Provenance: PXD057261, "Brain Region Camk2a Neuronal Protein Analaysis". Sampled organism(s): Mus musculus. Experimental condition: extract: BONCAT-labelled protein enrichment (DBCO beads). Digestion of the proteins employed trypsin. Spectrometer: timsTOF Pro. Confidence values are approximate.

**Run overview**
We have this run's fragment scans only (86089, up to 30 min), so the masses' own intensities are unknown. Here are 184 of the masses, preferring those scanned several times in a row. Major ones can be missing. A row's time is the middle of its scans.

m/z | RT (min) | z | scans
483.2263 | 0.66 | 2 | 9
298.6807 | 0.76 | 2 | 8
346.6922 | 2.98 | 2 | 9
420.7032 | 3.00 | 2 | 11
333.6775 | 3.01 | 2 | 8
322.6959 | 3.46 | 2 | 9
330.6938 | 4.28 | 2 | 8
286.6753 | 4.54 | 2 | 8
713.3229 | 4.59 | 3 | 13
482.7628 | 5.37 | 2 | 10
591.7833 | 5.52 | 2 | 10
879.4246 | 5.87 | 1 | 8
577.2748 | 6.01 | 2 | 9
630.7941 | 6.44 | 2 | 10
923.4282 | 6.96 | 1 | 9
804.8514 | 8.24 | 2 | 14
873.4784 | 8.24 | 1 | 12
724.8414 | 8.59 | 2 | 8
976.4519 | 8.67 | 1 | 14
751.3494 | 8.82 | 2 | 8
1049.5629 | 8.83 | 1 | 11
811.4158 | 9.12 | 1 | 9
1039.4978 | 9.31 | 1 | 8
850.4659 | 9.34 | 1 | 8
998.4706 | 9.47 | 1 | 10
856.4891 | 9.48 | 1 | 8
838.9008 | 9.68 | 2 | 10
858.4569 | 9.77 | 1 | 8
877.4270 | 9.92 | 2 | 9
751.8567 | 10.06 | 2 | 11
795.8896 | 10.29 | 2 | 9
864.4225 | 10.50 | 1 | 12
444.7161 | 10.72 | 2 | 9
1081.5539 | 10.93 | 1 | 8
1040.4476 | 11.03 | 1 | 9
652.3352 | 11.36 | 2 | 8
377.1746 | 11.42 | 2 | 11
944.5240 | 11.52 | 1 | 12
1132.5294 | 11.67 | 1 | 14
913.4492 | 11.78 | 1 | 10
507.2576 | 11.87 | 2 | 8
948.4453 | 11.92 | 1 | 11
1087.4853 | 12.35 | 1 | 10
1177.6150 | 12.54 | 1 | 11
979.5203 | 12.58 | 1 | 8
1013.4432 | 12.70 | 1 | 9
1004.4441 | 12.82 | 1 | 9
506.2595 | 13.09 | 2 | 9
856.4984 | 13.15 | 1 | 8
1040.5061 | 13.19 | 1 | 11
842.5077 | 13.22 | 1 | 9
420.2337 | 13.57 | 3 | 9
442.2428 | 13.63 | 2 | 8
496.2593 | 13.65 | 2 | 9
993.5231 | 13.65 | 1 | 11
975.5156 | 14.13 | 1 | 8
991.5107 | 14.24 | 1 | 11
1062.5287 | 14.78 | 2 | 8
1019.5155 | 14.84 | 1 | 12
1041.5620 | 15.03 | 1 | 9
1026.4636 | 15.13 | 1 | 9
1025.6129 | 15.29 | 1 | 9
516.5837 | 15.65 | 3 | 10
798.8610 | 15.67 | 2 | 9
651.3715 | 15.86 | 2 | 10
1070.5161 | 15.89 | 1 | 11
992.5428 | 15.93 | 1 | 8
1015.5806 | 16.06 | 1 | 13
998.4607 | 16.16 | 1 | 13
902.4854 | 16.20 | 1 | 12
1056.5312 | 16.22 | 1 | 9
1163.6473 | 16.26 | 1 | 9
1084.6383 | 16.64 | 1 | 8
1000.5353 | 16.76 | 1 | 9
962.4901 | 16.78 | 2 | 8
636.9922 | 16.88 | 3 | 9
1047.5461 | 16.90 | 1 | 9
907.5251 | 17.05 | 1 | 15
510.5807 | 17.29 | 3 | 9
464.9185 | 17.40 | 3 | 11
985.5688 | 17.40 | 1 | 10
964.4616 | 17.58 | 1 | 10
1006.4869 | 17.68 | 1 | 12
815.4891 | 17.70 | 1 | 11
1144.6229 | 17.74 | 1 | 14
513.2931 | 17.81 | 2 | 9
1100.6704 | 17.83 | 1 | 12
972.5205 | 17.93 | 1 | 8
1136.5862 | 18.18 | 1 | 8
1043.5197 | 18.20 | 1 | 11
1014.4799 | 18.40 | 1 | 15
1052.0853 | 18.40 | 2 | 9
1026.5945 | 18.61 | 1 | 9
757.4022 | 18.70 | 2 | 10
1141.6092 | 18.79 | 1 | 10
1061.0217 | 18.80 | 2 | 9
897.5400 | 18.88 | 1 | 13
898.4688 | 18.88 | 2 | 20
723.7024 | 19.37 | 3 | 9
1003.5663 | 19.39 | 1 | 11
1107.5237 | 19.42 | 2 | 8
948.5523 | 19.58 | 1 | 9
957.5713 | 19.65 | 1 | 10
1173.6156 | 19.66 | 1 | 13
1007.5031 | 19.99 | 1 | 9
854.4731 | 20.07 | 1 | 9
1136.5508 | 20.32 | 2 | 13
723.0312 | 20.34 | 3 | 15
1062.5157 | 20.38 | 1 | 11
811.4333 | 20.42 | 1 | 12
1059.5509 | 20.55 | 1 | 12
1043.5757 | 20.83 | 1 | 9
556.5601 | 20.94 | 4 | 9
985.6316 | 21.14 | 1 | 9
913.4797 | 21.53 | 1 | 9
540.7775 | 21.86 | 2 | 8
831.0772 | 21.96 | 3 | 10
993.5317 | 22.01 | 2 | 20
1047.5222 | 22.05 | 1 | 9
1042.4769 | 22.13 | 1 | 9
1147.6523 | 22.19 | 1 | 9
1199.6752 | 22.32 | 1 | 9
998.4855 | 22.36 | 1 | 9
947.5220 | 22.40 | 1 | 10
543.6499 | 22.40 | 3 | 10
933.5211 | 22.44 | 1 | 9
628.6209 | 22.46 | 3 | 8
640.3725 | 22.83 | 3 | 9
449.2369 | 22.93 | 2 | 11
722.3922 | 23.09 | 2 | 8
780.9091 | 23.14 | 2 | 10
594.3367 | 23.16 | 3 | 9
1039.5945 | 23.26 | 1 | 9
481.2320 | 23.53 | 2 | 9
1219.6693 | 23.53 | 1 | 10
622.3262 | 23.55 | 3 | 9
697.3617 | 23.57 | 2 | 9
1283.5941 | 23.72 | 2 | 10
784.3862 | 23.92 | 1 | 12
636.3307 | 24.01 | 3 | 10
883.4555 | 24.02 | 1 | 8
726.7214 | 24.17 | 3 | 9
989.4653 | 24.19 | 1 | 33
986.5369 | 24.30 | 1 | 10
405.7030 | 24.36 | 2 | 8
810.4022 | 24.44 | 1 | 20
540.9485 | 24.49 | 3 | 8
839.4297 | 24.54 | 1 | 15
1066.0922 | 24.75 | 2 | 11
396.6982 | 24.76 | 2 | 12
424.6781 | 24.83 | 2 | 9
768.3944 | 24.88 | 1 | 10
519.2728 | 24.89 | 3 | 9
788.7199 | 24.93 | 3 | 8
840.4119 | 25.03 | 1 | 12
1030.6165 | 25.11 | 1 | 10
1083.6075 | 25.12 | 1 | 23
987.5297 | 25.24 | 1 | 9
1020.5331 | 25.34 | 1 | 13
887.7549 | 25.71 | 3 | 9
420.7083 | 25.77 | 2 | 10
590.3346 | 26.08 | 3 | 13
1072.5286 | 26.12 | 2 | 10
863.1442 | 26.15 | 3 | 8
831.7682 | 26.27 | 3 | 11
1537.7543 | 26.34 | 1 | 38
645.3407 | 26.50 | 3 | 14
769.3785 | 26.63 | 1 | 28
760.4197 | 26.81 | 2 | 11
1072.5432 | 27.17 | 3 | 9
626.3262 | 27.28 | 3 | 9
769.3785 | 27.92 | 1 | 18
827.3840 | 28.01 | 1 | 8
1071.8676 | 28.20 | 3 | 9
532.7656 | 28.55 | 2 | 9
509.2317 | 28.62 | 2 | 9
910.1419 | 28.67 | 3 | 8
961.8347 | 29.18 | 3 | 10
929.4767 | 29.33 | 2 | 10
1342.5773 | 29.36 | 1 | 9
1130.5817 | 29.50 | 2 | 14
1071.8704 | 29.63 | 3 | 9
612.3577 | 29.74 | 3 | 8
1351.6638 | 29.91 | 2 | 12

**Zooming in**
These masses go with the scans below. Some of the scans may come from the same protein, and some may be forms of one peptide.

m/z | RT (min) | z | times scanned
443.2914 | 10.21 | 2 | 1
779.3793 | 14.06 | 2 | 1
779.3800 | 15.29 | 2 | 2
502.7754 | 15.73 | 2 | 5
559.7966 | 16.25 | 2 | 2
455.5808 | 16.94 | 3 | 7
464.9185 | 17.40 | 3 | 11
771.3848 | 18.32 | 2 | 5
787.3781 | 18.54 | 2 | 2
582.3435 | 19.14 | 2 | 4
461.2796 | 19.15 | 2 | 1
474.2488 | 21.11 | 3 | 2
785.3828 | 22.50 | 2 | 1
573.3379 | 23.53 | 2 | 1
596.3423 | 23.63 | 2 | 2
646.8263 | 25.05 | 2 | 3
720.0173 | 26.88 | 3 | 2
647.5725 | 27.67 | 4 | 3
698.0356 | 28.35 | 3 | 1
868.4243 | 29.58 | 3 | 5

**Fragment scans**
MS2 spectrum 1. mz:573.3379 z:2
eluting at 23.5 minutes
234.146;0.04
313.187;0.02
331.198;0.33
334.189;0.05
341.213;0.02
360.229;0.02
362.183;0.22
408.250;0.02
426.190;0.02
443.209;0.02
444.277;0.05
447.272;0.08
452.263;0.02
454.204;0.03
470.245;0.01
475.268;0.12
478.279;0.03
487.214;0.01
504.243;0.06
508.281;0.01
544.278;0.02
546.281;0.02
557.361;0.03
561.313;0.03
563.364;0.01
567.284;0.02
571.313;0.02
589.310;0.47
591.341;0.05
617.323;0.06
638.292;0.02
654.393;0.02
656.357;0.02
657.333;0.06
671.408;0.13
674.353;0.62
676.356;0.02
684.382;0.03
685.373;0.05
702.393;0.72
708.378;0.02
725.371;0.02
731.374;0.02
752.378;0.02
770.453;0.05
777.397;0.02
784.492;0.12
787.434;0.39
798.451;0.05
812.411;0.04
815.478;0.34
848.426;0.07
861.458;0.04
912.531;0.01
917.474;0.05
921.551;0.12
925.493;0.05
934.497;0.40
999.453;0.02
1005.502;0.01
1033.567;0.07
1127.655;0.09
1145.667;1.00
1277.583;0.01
Interpretation: (pyro)-ELHINLIPSK [about even]
Labelled peaks:
- 234.146: y2
- 331.198: y3
- 444.277: y4
- 557.361: y5
- 671.408: y6
- 784.492: y7
- 921.551: y8
- 362.183: b3
- 475.268: b4
- 589.310: b5
- 702.393: b6
- 815.478: b7
- 912.531: b8
- 313.187: y3-H2O
- 684.382: b6-H2O
- 685.373: b6-NH3
- 798.451: b7-NH3
- 334.189: a3
- 447.272: a4
- 561.313: a5
- 1145.667: prec
- 478.279: internal-LHIN

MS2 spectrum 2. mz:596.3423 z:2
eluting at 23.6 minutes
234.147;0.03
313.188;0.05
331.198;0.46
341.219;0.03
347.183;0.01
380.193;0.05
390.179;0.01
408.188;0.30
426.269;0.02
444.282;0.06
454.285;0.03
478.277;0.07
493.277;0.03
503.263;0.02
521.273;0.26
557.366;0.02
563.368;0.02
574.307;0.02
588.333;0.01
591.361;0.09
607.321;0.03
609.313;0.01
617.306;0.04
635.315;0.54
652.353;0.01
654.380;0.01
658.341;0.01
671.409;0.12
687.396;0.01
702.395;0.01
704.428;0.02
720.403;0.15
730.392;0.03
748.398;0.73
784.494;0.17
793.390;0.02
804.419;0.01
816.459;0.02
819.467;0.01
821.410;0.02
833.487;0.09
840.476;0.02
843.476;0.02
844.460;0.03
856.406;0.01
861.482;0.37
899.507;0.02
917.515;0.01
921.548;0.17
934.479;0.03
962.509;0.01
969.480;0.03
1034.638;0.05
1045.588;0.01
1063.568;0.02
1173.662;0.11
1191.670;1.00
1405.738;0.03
Interpretation: (fo)-ELHINLIPSK [highly likely]
Labelled peaks:
- 234.147: y2
- 331.198: y3
- 444.282: y4
- 557.366: y5
- 671.409: y6
- 784.494: y7
- 921.548: y8
- 1034.638: y9
- 408.188: b3
- 521.273: b4
- 635.315: b5
- 748.398: b6
- 861.482: b7
- 313.188: y3-H2O
- 426.269: y4-H2O
- 654.380: y6-NH3
- 390.179: b3-H2O
- 503.263: b4-H2O
- 617.306: b5-H2O
- 730.392: b6-H2O
- 843.476: b7-H2O
- 844.460: b7-NH3
- 380.193: a3
- 493.277: a4
- 607.321: a5
- 720.403: a6
- 833.487: a7
- 1191.670: prec
- 341.219: internal-INL
- 478.277: internal-LHIN

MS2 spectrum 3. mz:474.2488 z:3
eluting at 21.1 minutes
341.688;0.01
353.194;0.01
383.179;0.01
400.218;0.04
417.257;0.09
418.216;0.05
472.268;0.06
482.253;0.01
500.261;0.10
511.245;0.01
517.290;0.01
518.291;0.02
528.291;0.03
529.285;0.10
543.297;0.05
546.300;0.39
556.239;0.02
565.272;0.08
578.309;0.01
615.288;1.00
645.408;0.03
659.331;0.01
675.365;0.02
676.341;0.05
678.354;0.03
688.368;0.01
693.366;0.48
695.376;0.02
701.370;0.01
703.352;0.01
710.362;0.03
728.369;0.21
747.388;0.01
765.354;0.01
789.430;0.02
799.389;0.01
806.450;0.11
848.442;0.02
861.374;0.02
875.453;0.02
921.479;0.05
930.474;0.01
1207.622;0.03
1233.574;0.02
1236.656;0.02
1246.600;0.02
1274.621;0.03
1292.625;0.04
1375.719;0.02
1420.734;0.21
Interpretation: (fo)-RAPFDLFENRK [highly likely]
Labelled peaks:
- 417.257: y3
- 546.300: y4
- 693.366: y5
- 806.450: y6
- 921.479: y7
- 353.194: b3
- 500.261: b4
- 615.288: b5
- 728.369: b6
- 875.453: b7
- 1274.621: b10
- 528.291: y4-H2O
- 675.365: y5-H2O
- 676.341: y5-NH3
- 789.430: y6-NH3
- 482.253: b4-H2O
- 710.362: b6-H2O
- 472.268: a4
- 1420.734: prec

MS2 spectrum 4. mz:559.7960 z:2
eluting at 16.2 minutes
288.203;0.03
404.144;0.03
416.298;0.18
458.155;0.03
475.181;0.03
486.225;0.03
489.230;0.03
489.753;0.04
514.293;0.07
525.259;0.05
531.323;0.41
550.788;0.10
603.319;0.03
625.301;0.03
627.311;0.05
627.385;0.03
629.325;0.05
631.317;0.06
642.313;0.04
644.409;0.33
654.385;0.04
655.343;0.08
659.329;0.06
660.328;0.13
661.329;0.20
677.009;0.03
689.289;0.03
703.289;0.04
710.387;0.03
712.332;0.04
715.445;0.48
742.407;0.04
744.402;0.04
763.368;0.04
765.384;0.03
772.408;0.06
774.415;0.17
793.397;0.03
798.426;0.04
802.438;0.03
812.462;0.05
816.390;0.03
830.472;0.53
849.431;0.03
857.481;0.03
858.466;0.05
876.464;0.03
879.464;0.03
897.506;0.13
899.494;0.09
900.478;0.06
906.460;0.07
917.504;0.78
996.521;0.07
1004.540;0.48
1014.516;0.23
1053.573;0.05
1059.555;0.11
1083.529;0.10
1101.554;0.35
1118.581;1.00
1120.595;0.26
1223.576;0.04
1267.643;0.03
Interpretation: NSSDALDKIR [almost certain]
Labelled peaks:
- 288.203: y2
- 416.298: y3
- 531.323: y4
- 644.409: y5
- 715.445: y6
- 830.472: y7
- 917.504: y8
- 1004.540: y9
- 404.144: b4
- 475.181: b5
- 703.289: b7
- 514.293: y4-NH3
- 627.385: y5-NH3
- 812.462: y7-H2O
- 899.494: y8-H2O
- 900.478: y8-NH3
- 458.155: b5-NH3
- 550.788: prec-H2O(2+)
- 1118.581: prec

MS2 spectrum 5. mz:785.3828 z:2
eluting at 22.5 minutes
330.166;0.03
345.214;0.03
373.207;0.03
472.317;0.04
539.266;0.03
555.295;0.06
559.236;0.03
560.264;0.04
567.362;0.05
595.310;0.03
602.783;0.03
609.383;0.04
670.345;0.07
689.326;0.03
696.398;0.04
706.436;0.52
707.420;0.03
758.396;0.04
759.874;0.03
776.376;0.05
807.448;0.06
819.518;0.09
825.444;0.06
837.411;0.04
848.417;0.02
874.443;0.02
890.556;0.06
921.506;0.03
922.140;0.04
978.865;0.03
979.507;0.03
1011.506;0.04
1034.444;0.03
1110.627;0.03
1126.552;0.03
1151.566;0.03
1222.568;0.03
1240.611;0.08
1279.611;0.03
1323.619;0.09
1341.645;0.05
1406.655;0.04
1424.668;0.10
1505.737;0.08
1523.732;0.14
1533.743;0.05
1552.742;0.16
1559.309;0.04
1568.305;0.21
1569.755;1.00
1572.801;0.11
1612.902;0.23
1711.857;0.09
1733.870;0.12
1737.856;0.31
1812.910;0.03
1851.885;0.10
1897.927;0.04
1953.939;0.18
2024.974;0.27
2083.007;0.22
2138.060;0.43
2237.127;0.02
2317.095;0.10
Interpretation: (fo)-SLTNDWEEHLAVK [less likely]
Labelled peaks:
- 567.362: y5
- 696.398: y6
- 825.444: y7
- 1126.552: y9
- 1341.645: y11
- 330.166: b3
- 559.236: b5
- 776.376: prec-H2O(2+)
- 1569.755: prec

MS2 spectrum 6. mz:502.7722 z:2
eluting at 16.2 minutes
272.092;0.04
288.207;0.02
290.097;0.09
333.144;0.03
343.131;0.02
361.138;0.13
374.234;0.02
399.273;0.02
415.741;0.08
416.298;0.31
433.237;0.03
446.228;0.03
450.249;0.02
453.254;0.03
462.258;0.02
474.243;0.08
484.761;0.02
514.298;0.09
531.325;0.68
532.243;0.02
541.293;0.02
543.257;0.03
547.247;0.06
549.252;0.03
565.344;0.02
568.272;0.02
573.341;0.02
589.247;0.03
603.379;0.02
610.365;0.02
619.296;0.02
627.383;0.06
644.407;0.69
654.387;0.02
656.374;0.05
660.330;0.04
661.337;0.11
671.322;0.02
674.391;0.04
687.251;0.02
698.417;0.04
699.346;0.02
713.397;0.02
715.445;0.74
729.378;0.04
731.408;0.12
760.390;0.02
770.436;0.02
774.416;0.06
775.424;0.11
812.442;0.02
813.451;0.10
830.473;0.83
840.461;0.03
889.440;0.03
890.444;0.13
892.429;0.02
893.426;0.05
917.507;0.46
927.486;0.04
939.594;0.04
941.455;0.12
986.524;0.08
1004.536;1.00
Relative to scan 4, this peptide measures about 114.05 Da lighter. The peaks in common include scan 4's y2, y3, y4, y5, y6, y7 and y8. Shifted by that mass: scan 4's b4 to 290.097 (b3 here), b5 to 361.138 (b4 here), b7 to 589.247 (b6 here).
Interpretation: SSDALDKIR [almost certain]
Labelled peaks:
- 288.207: y2
- 416.298: y3
- 531.325: y4
- 644.407: y5
- 715.445: y6
- 830.473: y7
- 415.741: y7(2+)
- 917.507: y8
- 290.097: b3
- 361.138: b4
- 589.247: b6
- 399.273: y3-NH3
- 514.298: y4-NH3
- 627.383: y5-NH3
- 698.417: y6-NH3
- 813.451: y7-NH3
- 450.249: y8-H2O(2+)
- 272.092: b3-H2O
- 1004.536: prec

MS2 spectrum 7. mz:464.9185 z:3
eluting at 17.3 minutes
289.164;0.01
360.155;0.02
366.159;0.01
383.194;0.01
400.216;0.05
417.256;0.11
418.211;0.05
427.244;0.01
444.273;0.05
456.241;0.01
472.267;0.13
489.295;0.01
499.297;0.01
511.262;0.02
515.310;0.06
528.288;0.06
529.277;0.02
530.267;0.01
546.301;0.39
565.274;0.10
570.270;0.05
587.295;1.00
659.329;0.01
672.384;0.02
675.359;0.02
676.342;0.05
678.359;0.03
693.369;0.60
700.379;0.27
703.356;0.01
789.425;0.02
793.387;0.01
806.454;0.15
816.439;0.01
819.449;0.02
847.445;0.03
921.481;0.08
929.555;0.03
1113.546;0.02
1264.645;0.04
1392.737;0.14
Relative to scan 3, this peptide measures about 27.99 Da lighter. Shared peaks include scan 3's y3, y4, y5, y6 and y7. Shifted by that mass: that scan's b4 to 472.267, b5 to 587.295, b6 to 700.379, b7 to 847.445.
Interpretation: RAPFDLFENRK [almost certain]
Labelled peaks:
- 417.256: y3
- 546.301: y4
- 693.369: y5
- 806.454: y6
- 921.481: y7
- 472.267: b4
- 587.295: b5
- 700.379: b6
- 847.445: b7
- 528.288: y4-H2O
- 529.277: y4-NH3
- 675.359: y5-H2O
- 676.342: y5-NH3
- 789.425: y6-NH3
- 570.270: b5-NH3
- 444.273: a4
- 672.384: a6
- 819.449: a7
- 1392.737: prec
- 360.155: internal-PFD

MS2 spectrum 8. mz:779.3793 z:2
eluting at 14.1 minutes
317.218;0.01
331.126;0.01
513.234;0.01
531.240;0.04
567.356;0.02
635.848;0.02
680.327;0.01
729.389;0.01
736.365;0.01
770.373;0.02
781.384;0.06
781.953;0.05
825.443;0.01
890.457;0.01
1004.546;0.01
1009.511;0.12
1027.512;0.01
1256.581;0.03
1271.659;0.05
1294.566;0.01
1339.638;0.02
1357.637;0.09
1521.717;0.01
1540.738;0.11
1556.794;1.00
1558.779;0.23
Interpretation: SLTNDW(ox)EEHLAVK [highly likely]
Labelled peaks:
- 317.218: y3
- 567.356: y5
- 825.443: y7
- 1027.512: y8
- 1256.581: y10
- 1357.637: y11
- 531.240: b5
- 1009.511: y8-H2O
- 1339.638: y11-H2O
- 513.234: b5-H2O
- 1294.566: b11-H2O
- 770.373: prec-H2O(2+)

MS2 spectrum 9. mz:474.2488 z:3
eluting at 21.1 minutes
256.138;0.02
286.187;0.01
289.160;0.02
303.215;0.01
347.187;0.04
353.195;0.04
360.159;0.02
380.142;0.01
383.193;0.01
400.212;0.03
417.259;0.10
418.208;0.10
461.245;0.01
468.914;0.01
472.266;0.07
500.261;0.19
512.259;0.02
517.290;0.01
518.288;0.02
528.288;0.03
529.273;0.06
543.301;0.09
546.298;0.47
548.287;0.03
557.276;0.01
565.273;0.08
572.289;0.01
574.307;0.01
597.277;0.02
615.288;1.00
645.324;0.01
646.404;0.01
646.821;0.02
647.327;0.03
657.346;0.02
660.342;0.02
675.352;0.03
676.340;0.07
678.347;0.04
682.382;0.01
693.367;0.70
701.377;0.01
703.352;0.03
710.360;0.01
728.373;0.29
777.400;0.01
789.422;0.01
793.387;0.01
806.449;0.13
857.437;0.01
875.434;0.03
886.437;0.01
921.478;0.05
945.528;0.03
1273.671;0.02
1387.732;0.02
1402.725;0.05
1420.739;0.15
Same precursor as scan 3 and at about the same time. Recurring here: scan 3's b5, b6, b7, y3, y4, y5, y6 and y7.
Interpretation: (fo)-RAPFDLFENRK [highly likely]
Labelled peaks:
- 303.215: y2
- 417.259: y3
- 546.298: y4
- 693.367: y5
- 347.187: y5(2+)
- 806.449: y6
- 921.478: y7
- 461.245: y7(2+)
- 256.138: b2
- 353.195: b3
- 500.261: b4
- 615.288: b5
- 728.373: b6
- 875.434: b7
- 286.187: y2-NH3
- 528.288: y4-H2O
- 529.273: y4-NH3
- 675.352: y5-H2O
- 676.340: y5-NH3
- 789.422: y6-NH3
- 597.277: b5-H2O
- 710.360: b6-H2O
- 857.437: b7-H2O
- 472.266: a4
- 1420.739: prec

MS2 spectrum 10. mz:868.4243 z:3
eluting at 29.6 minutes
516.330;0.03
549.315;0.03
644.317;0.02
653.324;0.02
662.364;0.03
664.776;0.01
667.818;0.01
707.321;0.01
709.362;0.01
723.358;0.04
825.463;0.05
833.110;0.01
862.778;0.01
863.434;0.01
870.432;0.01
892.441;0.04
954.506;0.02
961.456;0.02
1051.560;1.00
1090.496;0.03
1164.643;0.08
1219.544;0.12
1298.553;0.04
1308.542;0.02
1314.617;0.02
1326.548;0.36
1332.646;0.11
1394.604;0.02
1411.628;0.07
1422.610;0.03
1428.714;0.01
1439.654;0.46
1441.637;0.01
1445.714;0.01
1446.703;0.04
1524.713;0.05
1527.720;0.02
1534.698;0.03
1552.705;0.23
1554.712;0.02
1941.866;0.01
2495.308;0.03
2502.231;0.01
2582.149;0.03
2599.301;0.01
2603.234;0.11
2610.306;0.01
Interpretation: RVFIM(diox)DNC(cam)EELIPEYLNFIR [about even]
Labelled peaks:
- 549.315: y4
- 825.463: y6
- 954.506: y7
- 1051.560: y8
- 1164.643: y9
- 516.330: b4
- 1326.548: b10
- 1552.705: b12
- 1941.866: b15
- 1308.542: b10-H2O
- 1422.610: b11-NH3
- 1534.698: b12-H2O
- 1298.553: a10
- 1524.713: a12

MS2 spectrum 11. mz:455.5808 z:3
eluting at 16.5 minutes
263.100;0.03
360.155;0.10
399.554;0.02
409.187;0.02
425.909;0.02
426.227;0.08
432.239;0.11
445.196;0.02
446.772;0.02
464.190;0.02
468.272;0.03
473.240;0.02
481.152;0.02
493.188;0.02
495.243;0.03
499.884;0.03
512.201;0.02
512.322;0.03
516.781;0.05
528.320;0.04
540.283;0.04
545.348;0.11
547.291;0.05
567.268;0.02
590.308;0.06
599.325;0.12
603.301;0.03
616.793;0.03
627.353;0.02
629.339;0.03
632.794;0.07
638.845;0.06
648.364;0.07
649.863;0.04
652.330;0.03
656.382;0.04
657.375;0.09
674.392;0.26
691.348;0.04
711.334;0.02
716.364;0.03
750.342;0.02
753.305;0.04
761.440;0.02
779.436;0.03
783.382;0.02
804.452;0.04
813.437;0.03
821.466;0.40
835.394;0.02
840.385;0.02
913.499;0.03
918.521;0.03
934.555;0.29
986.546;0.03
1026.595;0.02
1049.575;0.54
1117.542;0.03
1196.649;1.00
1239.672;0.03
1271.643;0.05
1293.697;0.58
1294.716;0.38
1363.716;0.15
Interpretation: APFDLFENRKK [almost certain]
Labelled peaks:
- 545.348: y4
- 674.392: y5
- 821.466: y6
- 934.555: y7
- 1049.575: y8
- 1196.649: y9
- 399.554: y9(3+)
- 1293.697: y10
- 691.348: b6
- 528.320: y4-NH3
- 656.382: y5-H2O
- 657.375: y5-NH3
- 516.781: y8-NH3(2+)
- 590.308: y9-NH3(2+)
- 638.845: y10-NH3(2+)
- 360.155: internal-PFD
- 473.240: internal-PFDL

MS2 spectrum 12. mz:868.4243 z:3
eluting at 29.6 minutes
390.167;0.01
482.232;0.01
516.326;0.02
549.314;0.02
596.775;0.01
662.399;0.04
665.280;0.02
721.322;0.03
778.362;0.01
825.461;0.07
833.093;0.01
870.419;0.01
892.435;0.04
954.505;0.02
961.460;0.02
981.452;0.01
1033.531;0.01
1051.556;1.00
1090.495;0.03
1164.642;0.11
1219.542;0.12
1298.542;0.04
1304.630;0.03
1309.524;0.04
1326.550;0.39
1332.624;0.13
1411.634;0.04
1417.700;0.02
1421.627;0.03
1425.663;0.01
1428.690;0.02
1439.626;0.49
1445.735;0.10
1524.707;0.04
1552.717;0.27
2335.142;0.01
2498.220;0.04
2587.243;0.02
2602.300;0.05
Interpretation: RVFIM(diox)DNC(cam)EELIPEYLNFIR [less likely]
Labelled peaks:
- 549.314: y4
- 662.399: y5
- 825.461: y6
- 954.505: y7
- 1051.556: y8
- 1164.642: y9
- 516.326: b4
- 1326.550: b10
- 1439.626: b11
- 1552.717: b12
- 1309.524: b10-NH3
- 1421.627: b11-H2O
- 1298.542: a10
- 1411.634: a11
- 390.167: internal-PEY

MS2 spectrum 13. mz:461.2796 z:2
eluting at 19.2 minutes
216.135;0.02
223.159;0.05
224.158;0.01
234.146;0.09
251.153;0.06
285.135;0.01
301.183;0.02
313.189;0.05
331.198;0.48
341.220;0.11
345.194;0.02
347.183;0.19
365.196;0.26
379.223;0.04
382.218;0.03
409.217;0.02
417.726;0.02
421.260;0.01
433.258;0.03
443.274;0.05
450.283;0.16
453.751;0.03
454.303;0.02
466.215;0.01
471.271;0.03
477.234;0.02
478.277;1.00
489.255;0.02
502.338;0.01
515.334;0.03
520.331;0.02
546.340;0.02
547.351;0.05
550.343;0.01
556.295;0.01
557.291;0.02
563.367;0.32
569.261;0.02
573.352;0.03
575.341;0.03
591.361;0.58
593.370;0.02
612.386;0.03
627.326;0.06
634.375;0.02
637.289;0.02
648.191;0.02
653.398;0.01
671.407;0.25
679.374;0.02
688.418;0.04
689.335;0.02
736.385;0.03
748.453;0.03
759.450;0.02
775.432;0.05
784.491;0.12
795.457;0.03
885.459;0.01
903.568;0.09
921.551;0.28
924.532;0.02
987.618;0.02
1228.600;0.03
Relative to scan 2, the neutral mass is about 270.13 Da lighter. The peaks in common include that scan's y2, y3, y6 and y7. Shifted by that mass: scan 2's b4 to 251.153 (b2 here), b5 to 365.196 (b3 here), b6 to 478.277 (b4 here), b7 to 591.361 (b5 here).
Interpretation: HINLIPSK [almost certain]
Labelled peaks:
- 234.146: y2
- 331.198: y3
- 671.407: y6
- 784.491: y7
- 251.153: b2
- 365.196: b3
- 478.277: b4
- 591.361: b5
- 688.418: b6
- 775.432: b7
- 216.135: y2-H2O
- 313.189: y3-H2O
- 653.398: y6-H2O
- 347.183: b3-H2O
- 573.352: b5-H2O
- 379.223: b7-H2O(2+)
- 223.159: a2
- 450.283: a4
- 563.367: a5
- 921.551: prec
- 341.220: internal-INL
- 454.303: internal-INLI

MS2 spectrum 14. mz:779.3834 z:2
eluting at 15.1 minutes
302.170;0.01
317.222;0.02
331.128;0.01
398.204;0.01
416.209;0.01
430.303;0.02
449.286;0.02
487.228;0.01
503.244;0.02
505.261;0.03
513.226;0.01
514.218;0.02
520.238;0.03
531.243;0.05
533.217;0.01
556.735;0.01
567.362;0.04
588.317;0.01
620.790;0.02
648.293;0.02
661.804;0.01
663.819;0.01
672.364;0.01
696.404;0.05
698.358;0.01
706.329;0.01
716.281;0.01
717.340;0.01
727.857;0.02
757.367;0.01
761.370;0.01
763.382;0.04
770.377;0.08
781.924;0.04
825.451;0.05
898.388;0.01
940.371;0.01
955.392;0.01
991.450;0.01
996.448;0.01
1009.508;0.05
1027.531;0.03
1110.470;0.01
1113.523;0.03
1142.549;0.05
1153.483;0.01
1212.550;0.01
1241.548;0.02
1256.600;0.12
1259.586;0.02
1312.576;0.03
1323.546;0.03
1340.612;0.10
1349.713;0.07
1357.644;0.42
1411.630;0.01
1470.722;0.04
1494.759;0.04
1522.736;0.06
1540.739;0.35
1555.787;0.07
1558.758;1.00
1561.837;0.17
The same precursor as scan 8. Shared peaks include that scan's b5, y3, y5, y7, y8, y10 and y11.
Interpretation: SLTNDW(ox)EEHLAVK [highly likely]
Labelled peaks:
- 317.222: y3
- 430.303: y4
- 567.362: y5
- 696.404: y6
- 825.451: y7
- 1027.531: y8
- 1142.549: y9
- 1256.600: y10
- 1357.644: y11
- 1470.722: y12
- 302.170: b3
- 416.209: b4
- 531.243: b5
- 1241.548: b10
- 1312.576: b11
- 1411.630: b12
- 706.329: b12(2+)
- 1009.508: y8-H2O
- 505.261: y8-H2O(2+)
- 1340.612: y11-NH3
- 398.204: b4-H2O
- 513.226: b5-H2O
- 514.218: b5-NH3
- 716.281: b6-NH3
- 1110.470: b9-H2O
- 648.293: b11-NH3(2+)
- 503.244: a5
- 770.377: prec-H2O(2+)
- 331.128: internal-TND

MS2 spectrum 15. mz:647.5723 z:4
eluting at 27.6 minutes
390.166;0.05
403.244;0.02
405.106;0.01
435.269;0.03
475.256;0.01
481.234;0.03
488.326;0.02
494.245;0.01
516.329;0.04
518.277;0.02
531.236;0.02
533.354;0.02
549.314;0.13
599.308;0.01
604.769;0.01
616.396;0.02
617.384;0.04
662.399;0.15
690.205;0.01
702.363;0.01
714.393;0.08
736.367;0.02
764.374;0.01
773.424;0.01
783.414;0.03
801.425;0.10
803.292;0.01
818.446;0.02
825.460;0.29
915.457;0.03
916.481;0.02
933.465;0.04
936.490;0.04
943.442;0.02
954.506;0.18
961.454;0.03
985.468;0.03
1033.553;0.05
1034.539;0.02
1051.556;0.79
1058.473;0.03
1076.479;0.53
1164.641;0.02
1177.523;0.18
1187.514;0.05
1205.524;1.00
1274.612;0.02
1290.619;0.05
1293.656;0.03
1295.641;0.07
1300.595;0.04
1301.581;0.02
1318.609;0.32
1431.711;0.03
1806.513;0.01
Interpretation: RVFIM(ox)DNC(cam)EELIPEYLNFIR [highly likely]
Labelled peaks:
- 435.269: y3
- 549.314: y4
- 662.399: y5
- 825.460: y6
- 954.506: y7
- 1051.556: y8
- 1164.641: y9
- 403.244: b3
- 516.329: b4
- 936.490: y7-H2O
- 1033.553: y8-H2O
- 1034.539: y8-NH3
- 714.393: b6-CH4SO
- 390.166: internal-PEY

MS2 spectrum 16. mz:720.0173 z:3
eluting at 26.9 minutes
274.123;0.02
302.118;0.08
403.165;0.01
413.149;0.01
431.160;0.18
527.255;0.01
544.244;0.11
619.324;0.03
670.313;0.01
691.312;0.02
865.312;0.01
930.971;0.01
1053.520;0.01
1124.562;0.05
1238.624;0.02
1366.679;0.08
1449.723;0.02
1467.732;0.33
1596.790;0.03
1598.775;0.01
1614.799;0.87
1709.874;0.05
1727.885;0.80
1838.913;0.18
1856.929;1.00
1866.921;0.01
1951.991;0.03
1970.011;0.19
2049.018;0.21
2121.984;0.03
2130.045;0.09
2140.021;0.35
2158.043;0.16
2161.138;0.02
Interpretation: (fo)-C(cam)LELFTELAEDKENYKK [more likely than not]
Labelled peaks:
- 1053.520: y8
- 1124.562: y9
- 619.324: y10(2+)
- 1366.679: y11
- 1467.732: y12
- 1614.799: y13
- 1727.885: y14
- 1856.929: y15
- 1970.011: y16
- 302.118: b2
- 431.160: b3
- 544.244: b4
- 691.312: b5
- 1449.723: y12-H2O
- 1596.790: y13-H2O
- 1709.874: y14-H2O
- 1838.913: y15-H2O
- 1951.991: y16-H2O
- 413.149: b3-H2O
- 274.123: a2
- 403.165: a3
- 2158.043: prec

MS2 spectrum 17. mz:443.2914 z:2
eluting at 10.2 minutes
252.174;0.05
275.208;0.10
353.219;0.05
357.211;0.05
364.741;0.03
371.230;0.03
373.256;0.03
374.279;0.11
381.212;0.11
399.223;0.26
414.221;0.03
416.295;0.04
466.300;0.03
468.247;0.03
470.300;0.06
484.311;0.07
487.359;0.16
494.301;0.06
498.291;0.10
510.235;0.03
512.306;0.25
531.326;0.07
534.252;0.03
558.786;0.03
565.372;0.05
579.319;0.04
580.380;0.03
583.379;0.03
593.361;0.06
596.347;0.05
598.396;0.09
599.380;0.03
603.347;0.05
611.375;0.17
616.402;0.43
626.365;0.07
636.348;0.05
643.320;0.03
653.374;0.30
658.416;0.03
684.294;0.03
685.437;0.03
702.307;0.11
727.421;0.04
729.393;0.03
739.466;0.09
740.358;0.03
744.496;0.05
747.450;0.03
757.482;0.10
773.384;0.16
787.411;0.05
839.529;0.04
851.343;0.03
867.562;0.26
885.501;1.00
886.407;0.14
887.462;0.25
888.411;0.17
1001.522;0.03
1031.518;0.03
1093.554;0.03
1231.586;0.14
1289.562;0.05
Interpretation: (fo)-IKEIVKK [highly likely]
Labelled peaks:
- 275.208: y2
- 374.279: y3
- 487.359: y4
- 616.402: y5
- 744.496: y6
- 399.223: b3
- 512.306: b4
- 611.375: b5
- 739.466: b6
- 598.396: y5-H2O
- 599.380: y5-NH3
- 381.212: b3-H2O
- 494.301: b4-H2O
- 593.361: b5-H2O
- 371.230: a3
- 484.311: a4
- 583.379: a5
- 470.300: internal-KEIV

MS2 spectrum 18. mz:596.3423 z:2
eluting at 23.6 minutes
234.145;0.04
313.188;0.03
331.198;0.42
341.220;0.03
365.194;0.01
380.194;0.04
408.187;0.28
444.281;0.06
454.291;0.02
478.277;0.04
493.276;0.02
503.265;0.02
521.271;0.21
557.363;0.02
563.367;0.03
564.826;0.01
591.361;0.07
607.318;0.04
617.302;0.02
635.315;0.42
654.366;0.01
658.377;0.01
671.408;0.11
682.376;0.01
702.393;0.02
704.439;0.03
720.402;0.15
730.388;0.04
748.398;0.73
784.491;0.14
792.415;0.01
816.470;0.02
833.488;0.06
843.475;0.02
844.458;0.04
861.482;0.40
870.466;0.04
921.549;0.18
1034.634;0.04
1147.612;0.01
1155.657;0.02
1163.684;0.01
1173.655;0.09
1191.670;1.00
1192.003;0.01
Same precursor as scan 2 and at about the same time. Shared peaks include that scan's y2, y3, y4, y5, y6, y7, y8 and y9.
Interpretation: (fo)-ELHINLIPSK [highly likely]
Labelled peaks:
- 234.145: y2
- 331.198: y3
- 444.281: y4
- 557.363: y5
- 671.408: y6
- 784.491: y7
- 921.549: y8
- 1034.634: y9
- 408.187: b3
- 521.271: b4
- 635.315: b5
- 748.398: b6
- 861.482: b7
- 313.188: y3-H2O
- 503.265: b4-H2O
- 617.302: b5-H2O
- 730.388: b6-H2O
- 843.475: b7-H2O
- 844.458: b7-NH3
- 380.194: a3
- 493.276: a4
- 607.318: a5
- 720.402: a6
- 833.488: a7
- 1191.670: prec
- 341.220: internal-INL
- 365.194: internal-HIN
- 478.277: internal-LHIN

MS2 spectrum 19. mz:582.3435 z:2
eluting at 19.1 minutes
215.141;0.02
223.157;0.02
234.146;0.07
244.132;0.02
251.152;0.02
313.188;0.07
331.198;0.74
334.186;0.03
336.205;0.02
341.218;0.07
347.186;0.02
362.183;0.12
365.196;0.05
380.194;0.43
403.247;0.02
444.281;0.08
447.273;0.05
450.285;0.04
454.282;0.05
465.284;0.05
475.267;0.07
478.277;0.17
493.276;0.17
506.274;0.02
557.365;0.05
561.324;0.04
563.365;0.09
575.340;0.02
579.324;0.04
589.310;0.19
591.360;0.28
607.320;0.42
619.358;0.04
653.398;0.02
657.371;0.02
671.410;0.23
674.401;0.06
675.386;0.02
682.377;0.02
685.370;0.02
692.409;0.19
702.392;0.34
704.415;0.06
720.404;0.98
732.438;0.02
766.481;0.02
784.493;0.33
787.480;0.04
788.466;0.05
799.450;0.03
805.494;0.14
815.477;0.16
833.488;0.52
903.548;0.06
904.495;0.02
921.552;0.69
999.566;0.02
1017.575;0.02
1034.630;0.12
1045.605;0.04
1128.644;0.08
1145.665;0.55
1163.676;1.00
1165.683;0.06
Compared with scan 2, the neutral mass is about 28.00 Da lighter. Recurring here: scan 2's y2, y3, y4, y5, y6, y7, y8 and y9. Shifted by that mass: scan 2's b3 to 380.194, b4 to 493.276, b5 to 607.320, b6 to 720.404, b7 to 833.488.
Interpretation: ELHINLIPSK [almost certain]
Labelled peaks:
- 234.146: y2
- 331.198: y3
- 444.281: y4
- 557.365: y5
- 671.410: y6
- 336.205: y6(2+)
- 784.493: y7
- 921.552: y8
- 1034.630: y9
- 380.194: b3
- 493.276: b4
- 607.320: b5
- 720.404: b6
- 833.488: b7
- 1017.575: b9
- 313.188: y3-H2O
- 653.398: y6-H2O
- 766.481: y7-H2O
- 903.548: y8-H2O
- 362.183: b3-H2O
- 475.267: b4-H2O
- 589.310: b5-H2O
- 702.392: b6-H2O
- 815.477: b7-H2O
- 999.566: b9-H2O
- 215.141: a2
- 465.284: a4
- 579.324: a5
- 692.409: a6
- 805.494: a7
- 1163.676: prec
- 223.157: internal-LH-CO
- 251.152: internal-LH
- 341.218: internal-INL
- 365.196: internal-HIN
- 478.277: internal-LHIN

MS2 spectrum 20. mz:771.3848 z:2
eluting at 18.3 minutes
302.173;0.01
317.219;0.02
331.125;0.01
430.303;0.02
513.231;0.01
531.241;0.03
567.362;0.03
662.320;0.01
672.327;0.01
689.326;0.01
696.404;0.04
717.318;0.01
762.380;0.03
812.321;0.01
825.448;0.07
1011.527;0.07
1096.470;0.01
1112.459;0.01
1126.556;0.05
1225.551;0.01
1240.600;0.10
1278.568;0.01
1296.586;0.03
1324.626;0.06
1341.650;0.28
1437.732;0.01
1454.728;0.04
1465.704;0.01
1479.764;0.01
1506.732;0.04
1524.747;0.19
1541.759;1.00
Against scan 8, this peptide measures about 15.99 Da lighter. Recurring here: that scan's b5, y3, y5 and y7. Shifted by that mass: that scan's y8 to 1011.527, y10 to 1240.600, y11 to 1341.650.
Interpretation: SLTNDWEEHLAVK [almost certain]
Labelled peaks:
- 317.219: y3
- 430.303: y4
- 567.362: y5
- 696.404: y6
- 825.448: y7
- 1011.527: y8
- 1126.556: y9
- 1240.600: y10
- 1341.650: y11
- 1454.728: y12
- 302.173: b3
- 531.241: b5
- 717.318: b6
- 1112.459: b9
- 1225.551: b10
- 1296.586: b11
- 1324.626: y11-NH3
- 662.320: y11-H2O(2+)
- 513.231: b5-H2O
- 1278.568: b11-H2O
- 689.326: b12-H2O(2+)
- 762.380: prec-H2O(2+)
- 1541.759: prec
- 331.125: internal-TND

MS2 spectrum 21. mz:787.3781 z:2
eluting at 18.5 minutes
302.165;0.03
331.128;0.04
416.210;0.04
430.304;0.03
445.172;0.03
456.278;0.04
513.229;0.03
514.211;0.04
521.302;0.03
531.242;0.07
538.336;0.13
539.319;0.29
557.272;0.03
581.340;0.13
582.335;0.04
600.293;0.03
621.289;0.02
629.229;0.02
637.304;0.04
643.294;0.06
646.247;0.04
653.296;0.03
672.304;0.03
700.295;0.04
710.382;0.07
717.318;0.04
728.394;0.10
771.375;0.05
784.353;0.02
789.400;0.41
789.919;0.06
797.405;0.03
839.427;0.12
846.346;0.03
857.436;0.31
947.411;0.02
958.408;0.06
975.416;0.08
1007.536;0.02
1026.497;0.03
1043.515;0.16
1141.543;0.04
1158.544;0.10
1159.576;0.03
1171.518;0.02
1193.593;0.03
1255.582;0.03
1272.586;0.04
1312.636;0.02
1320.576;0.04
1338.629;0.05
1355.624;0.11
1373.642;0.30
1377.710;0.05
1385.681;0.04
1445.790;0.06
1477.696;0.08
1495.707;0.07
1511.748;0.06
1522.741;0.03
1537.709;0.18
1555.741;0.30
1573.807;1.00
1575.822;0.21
Interpretation: unknown

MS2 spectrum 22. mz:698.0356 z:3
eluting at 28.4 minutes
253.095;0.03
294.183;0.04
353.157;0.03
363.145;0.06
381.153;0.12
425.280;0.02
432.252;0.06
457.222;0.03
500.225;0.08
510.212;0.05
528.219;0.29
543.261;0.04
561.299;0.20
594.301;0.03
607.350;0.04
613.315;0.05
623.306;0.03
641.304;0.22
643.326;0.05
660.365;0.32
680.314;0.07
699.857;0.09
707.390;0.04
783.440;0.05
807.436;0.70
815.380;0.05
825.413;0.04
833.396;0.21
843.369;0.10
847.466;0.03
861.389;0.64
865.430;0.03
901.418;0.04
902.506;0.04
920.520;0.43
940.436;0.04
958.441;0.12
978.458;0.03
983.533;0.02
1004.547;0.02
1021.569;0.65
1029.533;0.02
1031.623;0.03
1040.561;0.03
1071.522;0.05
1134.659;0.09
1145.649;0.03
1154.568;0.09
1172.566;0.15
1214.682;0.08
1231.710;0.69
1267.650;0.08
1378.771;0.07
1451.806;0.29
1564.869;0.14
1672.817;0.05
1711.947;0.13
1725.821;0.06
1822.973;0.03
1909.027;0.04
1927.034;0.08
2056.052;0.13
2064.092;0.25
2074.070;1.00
Interpretation: (fo)-HSQFIGYPITLFVEKER [more likely than not]; or HS(fo)QFIGYPITLFVEKER [less likely]
Labelled peaks for the leading candidate:
- 432.252: y3
- 561.299: y4
- 660.365: y5
- 807.436: y6
- 920.520: y7
- 1021.569: y8
- 1134.659: y9
- 1231.710: y10
- 1451.806: y12
- 1564.869: y13
- 1711.947: y14
- 1927.034: y16
- 253.095: b2
- 381.153: b3
- 528.219: b4
- 641.304: b5
- 861.389: b7
- 958.441: b8
- 1071.522: b9
- 1172.566: b10
- 643.326: b11(2+)
- 902.506: y7-H2O
- 1004.547: y8-NH3
- 1214.682: y10-NH3
- 607.350: y10-H2O(2+)
- 847.466: y14-H2O(2+)
- 1822.973: y15-NH3
- 1909.027: y16-H2O
- 363.145: b3-H2O
- 510.212: b4-H2O
- 623.306: b5-H2O
- 680.314: b6-H2O
- 843.369: b7-H2O
- 940.436: b8-H2O
- 1154.568: b10-H2O
- 1267.650: b11-H2O
- 353.157: a3
- 500.225: a4
- 833.396: a7

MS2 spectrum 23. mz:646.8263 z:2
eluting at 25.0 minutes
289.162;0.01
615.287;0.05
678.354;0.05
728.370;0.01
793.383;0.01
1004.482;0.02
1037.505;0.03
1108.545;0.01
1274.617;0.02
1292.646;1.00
Compared with scan 3, this peptide measures about 128.09 Da lighter. Shared peaks include scan 3's b5 and b6. Moved by the same mass: scan 3's y3 to 289.162 (y2 here), y6 to 678.354 (y5 here), y7 to 793.383 (y6 here).
Interpretation: (fo)-RAPFDLFENR [highly likely]
Labelled peaks:
- 289.162: y2
- 678.354: y5
- 793.383: y6
- 1037.505: y8
- 1108.545: y9
- 615.287: b5
- 728.370: b6
- 1004.482: b8

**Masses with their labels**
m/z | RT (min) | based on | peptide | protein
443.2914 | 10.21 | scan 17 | (fo)-IKEIVKK | Hsp90aa1 (or a close relative)
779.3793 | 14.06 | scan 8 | SLTNDW(ox)EEHLAVK | Hsp90aa1
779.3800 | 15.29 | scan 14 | SLTNDW(ox)EEHLAVK | Hsp90aa1
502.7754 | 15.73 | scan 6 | SSDALDKIR | Hsp90aa1
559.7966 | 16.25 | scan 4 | NSSDALDKIR | Hsp90aa1
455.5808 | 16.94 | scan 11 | APFDLFENRKK | Hsp90aa1
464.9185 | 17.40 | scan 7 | RAPFDLFENRK | Hsp90aa1
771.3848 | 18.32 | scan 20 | SLTNDWEEHLAVK | Hsp90aa1
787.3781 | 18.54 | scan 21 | unassigned | -
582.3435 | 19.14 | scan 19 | ELHINLIPSK | Hsp90aa1
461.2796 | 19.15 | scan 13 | HINLIPSK | Hsp90aa1
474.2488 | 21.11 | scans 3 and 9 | (fo)-RAPFDLFENRK | Hsp90aa1
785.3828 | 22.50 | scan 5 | (fo)-SLTNDWEEHLAVK (only a guess) | Hsp90aa1, if the peptide is right
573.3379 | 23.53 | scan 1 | (pyro)-ELHINLIPSK (uncertain) | Hsp90aa1, if the peptide is right
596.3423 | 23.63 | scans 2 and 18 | (fo)-ELHINLIPSK | Hsp90aa1
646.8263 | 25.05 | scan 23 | (fo)-RAPFDLFENR | Hsp90aa1
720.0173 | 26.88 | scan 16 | (fo)-C(cam)LELFTELAEDKENYKK (uncertain) | Hsp90aa1, if the peptide is right
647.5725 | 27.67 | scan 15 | RVFIM(ox)DNC(cam)EELIPEYLNFIR | Hsp90aa1
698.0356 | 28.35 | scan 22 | (fo)-HSQFIGYPITLFVEKER (uncertain) | Hsp90aa1, if the peptide is right
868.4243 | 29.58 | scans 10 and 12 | RVFIM(diox)DNC(cam)EELIPEYLNFIR (only a guess) | Hsp90aa1, if the peptide is right

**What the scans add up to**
- Scans 2, 3, 4, 6, 7, 8, 9, 11, 13, 14, 15, 17, 18, 19, 20 and 23: 10 peptides of Heat shock protein HSP 90-alpha (Hsp90aa1, P07901). These scans cover residues 51-60, 75-84, 203-209, 316-328, 347-358 and 368-387 of its 733 residues. 1 of the peptides could also come from a close relative. Scans 1, 5, 10, 12, 16 and 22 may belong here too.